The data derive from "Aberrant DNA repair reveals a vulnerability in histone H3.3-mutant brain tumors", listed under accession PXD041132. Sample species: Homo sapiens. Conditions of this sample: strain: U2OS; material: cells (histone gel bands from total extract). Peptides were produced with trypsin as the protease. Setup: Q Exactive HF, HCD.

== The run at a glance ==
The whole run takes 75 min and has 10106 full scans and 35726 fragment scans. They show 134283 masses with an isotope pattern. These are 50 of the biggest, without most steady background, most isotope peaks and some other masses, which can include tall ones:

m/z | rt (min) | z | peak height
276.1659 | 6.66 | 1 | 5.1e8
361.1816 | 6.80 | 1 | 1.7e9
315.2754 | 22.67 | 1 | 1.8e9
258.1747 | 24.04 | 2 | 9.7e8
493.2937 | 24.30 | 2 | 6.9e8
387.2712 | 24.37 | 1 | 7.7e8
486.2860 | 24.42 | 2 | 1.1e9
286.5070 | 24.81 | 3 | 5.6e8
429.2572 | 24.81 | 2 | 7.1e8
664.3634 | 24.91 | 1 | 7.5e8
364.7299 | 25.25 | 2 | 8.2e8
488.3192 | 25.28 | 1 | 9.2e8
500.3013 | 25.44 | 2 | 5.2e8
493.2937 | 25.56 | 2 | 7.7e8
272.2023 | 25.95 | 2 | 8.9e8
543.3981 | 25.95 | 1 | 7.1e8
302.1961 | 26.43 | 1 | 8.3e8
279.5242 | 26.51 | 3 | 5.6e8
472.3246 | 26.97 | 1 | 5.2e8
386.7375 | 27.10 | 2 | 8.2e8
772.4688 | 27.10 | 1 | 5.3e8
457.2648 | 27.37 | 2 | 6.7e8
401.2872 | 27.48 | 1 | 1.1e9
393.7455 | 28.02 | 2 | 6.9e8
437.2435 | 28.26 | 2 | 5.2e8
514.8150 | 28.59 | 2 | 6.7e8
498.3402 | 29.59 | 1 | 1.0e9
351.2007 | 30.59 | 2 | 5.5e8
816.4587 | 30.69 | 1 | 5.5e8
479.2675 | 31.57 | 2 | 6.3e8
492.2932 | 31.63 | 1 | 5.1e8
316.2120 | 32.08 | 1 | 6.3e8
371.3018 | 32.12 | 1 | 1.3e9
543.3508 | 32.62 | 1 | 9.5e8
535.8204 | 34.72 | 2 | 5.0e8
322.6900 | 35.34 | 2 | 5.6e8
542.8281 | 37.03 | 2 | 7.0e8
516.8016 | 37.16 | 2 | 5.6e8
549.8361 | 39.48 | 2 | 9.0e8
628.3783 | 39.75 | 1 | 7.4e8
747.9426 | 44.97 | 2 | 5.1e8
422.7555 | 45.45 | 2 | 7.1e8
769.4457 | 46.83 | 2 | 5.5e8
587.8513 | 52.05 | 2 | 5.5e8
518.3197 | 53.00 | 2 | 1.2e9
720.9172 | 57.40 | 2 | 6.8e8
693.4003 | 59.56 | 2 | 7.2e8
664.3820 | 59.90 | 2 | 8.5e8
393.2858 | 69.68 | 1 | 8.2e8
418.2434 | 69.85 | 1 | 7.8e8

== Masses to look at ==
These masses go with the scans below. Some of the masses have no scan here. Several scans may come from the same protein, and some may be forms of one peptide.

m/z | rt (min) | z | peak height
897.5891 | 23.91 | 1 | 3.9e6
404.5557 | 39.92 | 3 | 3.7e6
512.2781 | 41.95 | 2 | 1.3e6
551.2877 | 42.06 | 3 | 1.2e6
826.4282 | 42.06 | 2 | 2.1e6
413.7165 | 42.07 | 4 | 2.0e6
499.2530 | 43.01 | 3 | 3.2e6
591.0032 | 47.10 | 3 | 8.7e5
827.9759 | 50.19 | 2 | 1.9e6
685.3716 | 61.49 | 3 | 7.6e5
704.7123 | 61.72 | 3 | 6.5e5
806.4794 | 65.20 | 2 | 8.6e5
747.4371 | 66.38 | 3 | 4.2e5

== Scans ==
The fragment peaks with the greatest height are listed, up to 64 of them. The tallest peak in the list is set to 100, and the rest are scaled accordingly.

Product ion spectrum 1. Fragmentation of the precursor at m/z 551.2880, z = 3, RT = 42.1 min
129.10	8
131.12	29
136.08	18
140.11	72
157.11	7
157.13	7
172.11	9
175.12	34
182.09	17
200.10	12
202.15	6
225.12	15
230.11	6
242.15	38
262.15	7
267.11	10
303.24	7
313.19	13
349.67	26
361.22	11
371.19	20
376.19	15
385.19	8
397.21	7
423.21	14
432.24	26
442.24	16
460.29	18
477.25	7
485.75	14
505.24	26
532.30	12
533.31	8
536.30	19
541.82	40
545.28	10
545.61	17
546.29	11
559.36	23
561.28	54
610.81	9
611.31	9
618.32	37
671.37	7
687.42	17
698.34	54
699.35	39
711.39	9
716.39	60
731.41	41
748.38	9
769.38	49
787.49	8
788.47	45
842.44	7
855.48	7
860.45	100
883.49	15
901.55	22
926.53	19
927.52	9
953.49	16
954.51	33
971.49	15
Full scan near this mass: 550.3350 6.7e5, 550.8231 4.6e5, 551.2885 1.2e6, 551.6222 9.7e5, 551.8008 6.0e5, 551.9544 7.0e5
Leading candidate: RHELYK[+56.0262]AHEWAR, probability 0.90
From: Secernin-1 (SCRN1, Q12765)
Fragment matches: imm. Y 136.08, y1-H2O 157.11, y1 175.12, y5²⁺ 349.67, y6²⁺ 385.19, b3 423.21, y3 432.24, b6²⁺ 442.24, y7²⁺ 477.25, b4 536.30, precursor-H2O³⁺ 545.28, precursor-NH3³⁺ 545.61, b8²⁺ 546.29, y4 561.28, b9²⁺ 610.81, b9²⁺+i 611.31, a5 671.37, y5 698.34, b5 699.35, y11²⁺ 748.38, y6 769.38, a6 855.48, b6 883.49, a7 926.53, y7 953.49, b7 954.51

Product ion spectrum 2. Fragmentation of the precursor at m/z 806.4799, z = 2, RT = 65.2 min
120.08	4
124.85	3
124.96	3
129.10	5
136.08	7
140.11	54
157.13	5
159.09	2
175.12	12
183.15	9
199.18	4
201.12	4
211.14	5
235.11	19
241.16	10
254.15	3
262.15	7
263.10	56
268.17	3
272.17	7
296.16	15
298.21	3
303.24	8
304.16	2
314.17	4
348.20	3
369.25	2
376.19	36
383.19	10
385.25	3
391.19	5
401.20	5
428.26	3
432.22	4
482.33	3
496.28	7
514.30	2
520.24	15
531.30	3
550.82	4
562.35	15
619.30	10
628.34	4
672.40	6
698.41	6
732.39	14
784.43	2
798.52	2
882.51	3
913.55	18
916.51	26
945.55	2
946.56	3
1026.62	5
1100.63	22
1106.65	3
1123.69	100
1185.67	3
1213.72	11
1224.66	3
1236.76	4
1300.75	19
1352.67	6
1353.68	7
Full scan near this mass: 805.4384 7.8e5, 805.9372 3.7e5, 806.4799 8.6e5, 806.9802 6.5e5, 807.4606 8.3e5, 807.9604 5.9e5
Leading candidate: DFLIPIGK[+56.0262]AK[+56.0262]IER, probability 0.90
From: Pyruvate dehydrogenase E1 component subunit beta, mitochondrial (PDHB, P11177)
Fragment matches: imm. F 120.08, y1 175.12, int. IP-CO 183.15, int. IP 211.14, a2 235.11, b2 263.10, int. PIG 268.17, int. K[+56.0262]I 298.21, y2 304.16, a3 348.20, int. AK[+56.0262]I 369.25, b3 376.19, y9²⁺ 562.35, y5 672.40, y7 913.55, y8 1026.62, y9-NH3 1106.65, y9 1123.69

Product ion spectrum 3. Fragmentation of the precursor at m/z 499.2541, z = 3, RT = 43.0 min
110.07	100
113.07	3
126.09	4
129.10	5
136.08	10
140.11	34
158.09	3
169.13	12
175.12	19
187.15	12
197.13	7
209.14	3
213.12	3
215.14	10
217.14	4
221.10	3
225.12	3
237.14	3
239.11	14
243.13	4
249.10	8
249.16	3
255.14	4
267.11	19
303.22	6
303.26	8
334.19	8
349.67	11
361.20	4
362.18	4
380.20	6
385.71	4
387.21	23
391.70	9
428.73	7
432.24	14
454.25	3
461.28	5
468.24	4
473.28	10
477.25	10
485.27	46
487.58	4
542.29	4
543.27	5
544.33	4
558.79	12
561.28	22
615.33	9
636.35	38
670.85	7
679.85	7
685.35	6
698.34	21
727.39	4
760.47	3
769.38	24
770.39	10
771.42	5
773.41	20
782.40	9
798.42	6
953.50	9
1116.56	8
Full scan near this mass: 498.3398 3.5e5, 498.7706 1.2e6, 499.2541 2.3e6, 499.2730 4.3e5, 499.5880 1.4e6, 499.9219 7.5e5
Compared with scan 1, the neutral mass is about 156.10 Da lighter. Shared peaks include that scan's y1, y3, y4, y5, y5²⁺, y6, y7 and y7²⁺. Moved by the same mass, divided by the ion's charge: that scan's b3 to 267.11 (b2 here), b4 to 380.20 (b3 here), b6 to 727.39 (b5 here), b7 to 798.42 (b6 here), b8²⁺ to 468.24 (b7²⁺ here).
Leading candidate: HELYK[+56.0262]AHEWAR, probability 0.90
From: Secernin-1 (SCRN1, Q12765)
Fragment matches: imm. H 110.07, imm. Y 136.08, y1-NH3 158.09, y1 175.12, int. EL-CO 215.14, int. EL-H2O 225.12, a2 239.11, int. EL 243.13, b2-H2O 249.10, b2 267.11, y5²⁺ 349.67, b3-H2O 362.18, b3 380.20, y3 432.24, int. LYK[+56.0262] 461.28, b7²⁺ 468.24, y7²⁺ 477.25, y4-H2O 543.27, y8²⁺ 558.79, y4 561.28, y9²⁺ 615.33, y10-H2O²⁺ 670.85, y10²⁺ 679.85, y5 698.34, b5 727.39, y6 769.38, b6 798.42, y7 953.50, y8 1116.56

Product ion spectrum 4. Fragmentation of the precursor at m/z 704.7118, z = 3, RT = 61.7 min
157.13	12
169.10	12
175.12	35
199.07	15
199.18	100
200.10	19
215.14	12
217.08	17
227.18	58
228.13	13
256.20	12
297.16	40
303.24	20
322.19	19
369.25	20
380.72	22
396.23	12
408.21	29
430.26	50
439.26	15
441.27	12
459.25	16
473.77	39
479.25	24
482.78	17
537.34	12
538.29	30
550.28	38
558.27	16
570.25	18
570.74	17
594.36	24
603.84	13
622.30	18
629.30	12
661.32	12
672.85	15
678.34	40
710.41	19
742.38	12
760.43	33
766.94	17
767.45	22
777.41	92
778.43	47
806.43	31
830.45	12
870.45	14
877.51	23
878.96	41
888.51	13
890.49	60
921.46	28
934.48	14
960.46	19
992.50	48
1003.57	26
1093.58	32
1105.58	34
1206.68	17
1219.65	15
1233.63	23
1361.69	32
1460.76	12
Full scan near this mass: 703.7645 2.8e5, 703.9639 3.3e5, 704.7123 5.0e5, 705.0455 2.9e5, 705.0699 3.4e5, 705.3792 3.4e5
Leading candidate: LLEPAQVQQLADK[+56.0262]YHFR, probability 0.90
From: Xyloside xylosyltransferase 1 (XXYLT1, Q8NBI6)
Fragment matches: y1 175.12, a2 199.18, b2 227.18, int. PAQ 297.16, y2 322.19, int. PAQV 396.23, y3 459.25, y4 622.30, y10-NH3²⁺ 672.85, y5 806.43, y13²⁺ 830.45, y14-NH3²⁺ 870.45, y14²⁺ 878.96, y6 921.46, y15-H2O²⁺ 934.48, y7 992.50, y8 1105.58, y9 1233.63, y10 1361.69, y11 1460.76

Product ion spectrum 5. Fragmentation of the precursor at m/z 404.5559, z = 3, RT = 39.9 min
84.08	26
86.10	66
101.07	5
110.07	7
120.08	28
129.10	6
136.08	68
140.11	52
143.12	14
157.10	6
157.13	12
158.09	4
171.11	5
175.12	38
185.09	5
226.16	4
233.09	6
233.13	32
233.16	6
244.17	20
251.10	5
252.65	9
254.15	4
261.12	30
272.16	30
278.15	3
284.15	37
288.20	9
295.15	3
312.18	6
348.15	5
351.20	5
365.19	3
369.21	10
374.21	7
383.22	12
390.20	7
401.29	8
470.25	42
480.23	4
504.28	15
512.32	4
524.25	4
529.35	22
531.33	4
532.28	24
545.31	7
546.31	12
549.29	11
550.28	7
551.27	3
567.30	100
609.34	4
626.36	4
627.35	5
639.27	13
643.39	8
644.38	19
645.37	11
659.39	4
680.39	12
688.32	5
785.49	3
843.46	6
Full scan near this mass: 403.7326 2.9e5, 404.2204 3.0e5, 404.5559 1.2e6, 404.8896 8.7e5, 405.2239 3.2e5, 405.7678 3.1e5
Leading candidate: K[+56.0262]SPYLPSAHR, probability 0.65; [+56.0262]-KSPYLPSAHR, probability 0.20; something else, probability 0.15
From: Tubulin gamma-2 chain (TUBG2, Q9NRH3) (or a close relative)
Fragment matches for the first candidate: imm. L/I 86.10, imm. H 110.07, imm. Y 136.08, int. SP-CO 157.10, a1 157.13, y1-NH3 158.09, y1 175.12, int. SP 185.09, int. PY-CO 233.13, a2 244.17, b2-H2O 254.15, int. PY 261.12, b2 272.16, y5²⁺ 284.15, y2-NH3 295.15, y2 312.18, b3-H2O 351.20, b3 369.21, int. PYL 374.21, y3 383.22, y4 470.25, a4 504.28, b4 532.28, y5-H2O 549.29, y5 567.30, b5-H2O 627.35, b5 645.37, y6 680.39

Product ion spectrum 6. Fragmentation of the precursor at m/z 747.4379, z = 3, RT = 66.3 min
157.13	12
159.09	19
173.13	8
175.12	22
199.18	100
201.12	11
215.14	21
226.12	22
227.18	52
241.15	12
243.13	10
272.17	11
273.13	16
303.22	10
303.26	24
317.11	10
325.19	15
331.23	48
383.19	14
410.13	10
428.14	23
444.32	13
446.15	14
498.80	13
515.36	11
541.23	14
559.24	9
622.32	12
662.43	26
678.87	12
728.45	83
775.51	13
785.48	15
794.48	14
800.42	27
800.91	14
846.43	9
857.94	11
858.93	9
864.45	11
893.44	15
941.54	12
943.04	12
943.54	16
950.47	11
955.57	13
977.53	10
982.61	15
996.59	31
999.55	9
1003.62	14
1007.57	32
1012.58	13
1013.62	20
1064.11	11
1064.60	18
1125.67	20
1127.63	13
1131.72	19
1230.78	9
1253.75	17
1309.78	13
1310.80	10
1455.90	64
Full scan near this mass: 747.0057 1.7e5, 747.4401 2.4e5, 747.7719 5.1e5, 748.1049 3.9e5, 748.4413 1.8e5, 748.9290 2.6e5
Leading candidate: ILEDNSIPQVKDIIFAIK[+56.0262]K, probability 0.80; ILEDNSIPQVKDIIFAIKK[+56.0262], probability 0.05
From: Pyruvate dehydrogenase E1 component subunit beta, mitochondrial (PDHB, P11177)
Fragment matches for the first candidate: int. SI-CO 173.13, a2 199.18, int. SI 201.12, int. LE-CO 215.14, int. PQ 226.12, b2 227.18, int. LE 243.13, int. DNS 317.11, int. PQV 325.19, y2 331.23, y3 444.32, int. EDNS 446.15, y4 515.36, y5 662.43, y12²⁺ 728.45, y6 775.51, b8-H2O 864.45, y16²⁺ 943.04, y16²⁺+i 943.54, y8 1003.62, y17²⁺ 1007.57, y18²⁺ 1064.11, y9 1131.72, y10 1230.78, y12 1455.90

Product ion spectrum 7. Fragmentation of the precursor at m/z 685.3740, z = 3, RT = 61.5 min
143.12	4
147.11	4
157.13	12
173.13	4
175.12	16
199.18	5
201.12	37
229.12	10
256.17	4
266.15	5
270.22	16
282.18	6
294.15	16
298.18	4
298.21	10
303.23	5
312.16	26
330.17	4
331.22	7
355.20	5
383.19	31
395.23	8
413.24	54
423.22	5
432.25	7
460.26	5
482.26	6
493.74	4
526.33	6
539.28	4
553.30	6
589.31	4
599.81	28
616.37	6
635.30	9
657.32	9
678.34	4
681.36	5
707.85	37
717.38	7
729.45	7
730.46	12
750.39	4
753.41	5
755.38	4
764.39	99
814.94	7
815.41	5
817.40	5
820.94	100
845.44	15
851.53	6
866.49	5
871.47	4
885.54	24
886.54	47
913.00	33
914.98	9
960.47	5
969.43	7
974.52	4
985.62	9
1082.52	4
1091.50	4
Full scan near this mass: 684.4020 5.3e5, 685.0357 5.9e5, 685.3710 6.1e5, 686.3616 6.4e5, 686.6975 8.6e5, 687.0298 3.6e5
Leading candidate: DLK[+56.0262]IITDVIGNPEEERR at M+1, probability 0.90
From: SWI/SNF-related matrix-associated actin-dependent regulator of chromatin subfamily D member 2 (SMARCD2, Q92925)
Fragment matches: y1 175.12, a2 201.12, b2 229.12, int. LK[+56.0262]-CO 270.22, int. LK[+56.0262] 298.21, int. ITD-H2O 312.16, int. ITD 330.17, y2 331.22, b3-H2O 395.23, b3 413.24, y3 460.26, y8²⁺ 493.74, b4 526.33, y4 589.31, y10²⁺ 599.81, y11²⁺ 657.32, y12²⁺ 707.85, y13-H2O²⁺ 755.38, y13²⁺ 764.39, y14²⁺ 820.94, y15²⁺ 913.00, y8-NH3 969.43, y9-NH3 1082.52

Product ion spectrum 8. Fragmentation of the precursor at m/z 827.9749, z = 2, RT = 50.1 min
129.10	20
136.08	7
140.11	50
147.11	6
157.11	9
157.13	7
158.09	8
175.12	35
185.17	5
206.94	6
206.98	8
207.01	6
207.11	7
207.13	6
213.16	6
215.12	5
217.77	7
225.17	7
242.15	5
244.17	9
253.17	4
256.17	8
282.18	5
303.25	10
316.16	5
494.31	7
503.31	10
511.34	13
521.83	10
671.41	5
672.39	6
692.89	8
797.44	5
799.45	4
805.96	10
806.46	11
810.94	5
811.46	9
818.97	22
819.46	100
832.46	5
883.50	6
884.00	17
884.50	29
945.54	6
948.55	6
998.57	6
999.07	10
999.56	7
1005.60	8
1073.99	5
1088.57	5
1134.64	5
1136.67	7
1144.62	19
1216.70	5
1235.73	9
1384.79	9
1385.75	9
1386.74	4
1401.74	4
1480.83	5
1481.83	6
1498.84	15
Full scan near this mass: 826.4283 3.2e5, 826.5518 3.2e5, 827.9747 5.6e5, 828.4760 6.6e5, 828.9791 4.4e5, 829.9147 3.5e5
Leading candidate: RLLQPK[+56.0262]NVMVSTGR, probability 0.90
From: Tubulin gamma-2 chain (TUBG2, Q9NRH3) (or a close relative)
Fragment matches: y1-H2O 157.11, y1-NH3 158.09, y1 175.12, y2-NH3 215.12, int. LQ 242.15, b2-NH3 253.17, int. PK[+56.0262] 282.18, y3-NH3 316.16, b4-NH3 494.31, b8²⁺ 503.31, b4 511.34, precursor-H2O²⁺ 818.97, precursor-NH3²⁺ 819.46, b8 1005.60, b9 1136.67, y10 1144.62, b10 1235.73, y12 1385.75, b13 1480.83, y13-NH3 1481.83, y13 1498.84

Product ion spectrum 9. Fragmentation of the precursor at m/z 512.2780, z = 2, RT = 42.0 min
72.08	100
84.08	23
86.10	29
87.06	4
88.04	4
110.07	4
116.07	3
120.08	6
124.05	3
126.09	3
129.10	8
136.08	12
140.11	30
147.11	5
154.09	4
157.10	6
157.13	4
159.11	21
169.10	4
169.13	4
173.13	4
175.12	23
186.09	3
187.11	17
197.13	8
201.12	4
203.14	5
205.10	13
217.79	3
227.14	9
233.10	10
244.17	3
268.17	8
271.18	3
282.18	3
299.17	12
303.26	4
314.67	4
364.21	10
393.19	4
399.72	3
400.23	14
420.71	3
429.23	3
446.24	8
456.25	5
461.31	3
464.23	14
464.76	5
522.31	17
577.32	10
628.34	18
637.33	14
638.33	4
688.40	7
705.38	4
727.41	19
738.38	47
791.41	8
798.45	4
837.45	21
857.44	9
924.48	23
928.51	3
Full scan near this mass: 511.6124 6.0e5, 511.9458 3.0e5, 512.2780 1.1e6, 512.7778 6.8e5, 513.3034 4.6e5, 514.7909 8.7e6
Leading candidate: VSVTDYK[+56.0262]R, probability 0.90
From: Adenylyltransferase and sulfurtransferase MOCS3 (MOCS3, O95396)
Fragment matches: imm. V 72.08, imm. D 88.04, imm. Y 136.08, a2 159.11, b2-H2O 169.10, int. VT-CO 173.13, y1 175.12, b2 187.11, int. VT 201.12, b3-H2O 268.17, y3 522.31, y4 637.33, y5 738.38, y6 837.45, y7 924.48

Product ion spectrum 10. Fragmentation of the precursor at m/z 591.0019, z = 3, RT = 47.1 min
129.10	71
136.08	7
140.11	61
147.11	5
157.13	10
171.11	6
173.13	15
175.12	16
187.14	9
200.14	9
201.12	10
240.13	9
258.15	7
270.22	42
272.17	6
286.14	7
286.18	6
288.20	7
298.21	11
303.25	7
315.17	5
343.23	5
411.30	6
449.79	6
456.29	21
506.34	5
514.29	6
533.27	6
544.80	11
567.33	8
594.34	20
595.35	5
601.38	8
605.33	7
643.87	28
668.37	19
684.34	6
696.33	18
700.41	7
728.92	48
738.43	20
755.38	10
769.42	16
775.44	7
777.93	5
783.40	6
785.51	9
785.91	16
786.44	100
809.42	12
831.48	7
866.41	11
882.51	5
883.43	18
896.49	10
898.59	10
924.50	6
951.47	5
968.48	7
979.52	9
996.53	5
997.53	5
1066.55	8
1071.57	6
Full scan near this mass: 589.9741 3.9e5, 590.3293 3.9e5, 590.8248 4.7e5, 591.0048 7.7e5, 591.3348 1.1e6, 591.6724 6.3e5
Leading candidate: AKDGLVVFGK[+56.0262]NSARPR, probability 0.85; something else, probability 0.15
From: Secernin-1 (SCRN1, Q12765)
Fragment matches: y1 175.12, b2 200.14, y2 272.17, int. DGL 286.14, b3 315.17, y9²⁺ 544.80, y15³⁺ 567.33, y10²⁺ 594.34, y11²⁺ 643.87, y12²⁺ 700.41, y13²⁺ 728.92, y14-NH3²⁺ 777.93, y14²⁺ 786.44, y8-NH3 924.50, y9-NH3 1071.57

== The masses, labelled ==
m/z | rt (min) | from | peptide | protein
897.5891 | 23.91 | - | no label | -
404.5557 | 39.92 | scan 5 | K[+56.0262]SPYLPSAHR (site uncertain) | TUBG2 (or a close relative)
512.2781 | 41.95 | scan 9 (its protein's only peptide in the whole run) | VSVTDYK[+56.0262]R | MOCS3 (rests on one peptide)
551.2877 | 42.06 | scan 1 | RHELYK[+56.0262]AHEWAR | SCRN1
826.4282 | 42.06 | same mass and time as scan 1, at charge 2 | RHELYK[+56.0262]AHEWAR | SCRN1
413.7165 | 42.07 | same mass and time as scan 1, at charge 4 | RHELYK[+56.0262]AHEWAR | SCRN1
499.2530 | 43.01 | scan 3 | HELYK[+56.0262]AHEWAR | SCRN1
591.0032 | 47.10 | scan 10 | AKDGLVVFGK[+56.0262]NSARPR | SCRN1
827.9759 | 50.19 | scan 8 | RLLQPK[+56.0262]NVMVSTGR | TUBG2 (or a close relative)
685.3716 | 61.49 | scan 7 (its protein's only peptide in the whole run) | DLK[+56.0262]IITDVIGNPEEERR at M+1 | SMARCD2 (rests on one peptide)
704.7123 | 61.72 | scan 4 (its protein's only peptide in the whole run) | LLEPAQVQQLADK[+56.0262]YHFR | XXYLT1 (rests on one peptide)
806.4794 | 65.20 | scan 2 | DFLIPIGK[+56.0262]AK[+56.0262]IER | PDHB
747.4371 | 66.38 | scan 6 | ILEDNSIPQVKDIIFAIK[+56.0262]K (site uncertain) | PDHB

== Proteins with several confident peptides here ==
- Scans 1, 3 and 10: 3 peptides of Secernin-1 (SCRN1, Q12765). These scans cover residues 17-32 and 344-355 of its 414 residues.
- Scans 2 and 6: 2 peptides of Pyruvate dehydrogenase E1 component subunit beta, mitochondrial (PDHB, P11177). These scans cover residues 220-232 and 337-355 of its 359 residues.
- Scans 5 and 8: 2 peptides of Tubulin gamma-2 chain (TUBG2, Q9NRH3). These scans cover residues 296-309 and 363-372 of its 451 residues. Each could also come from a close relative.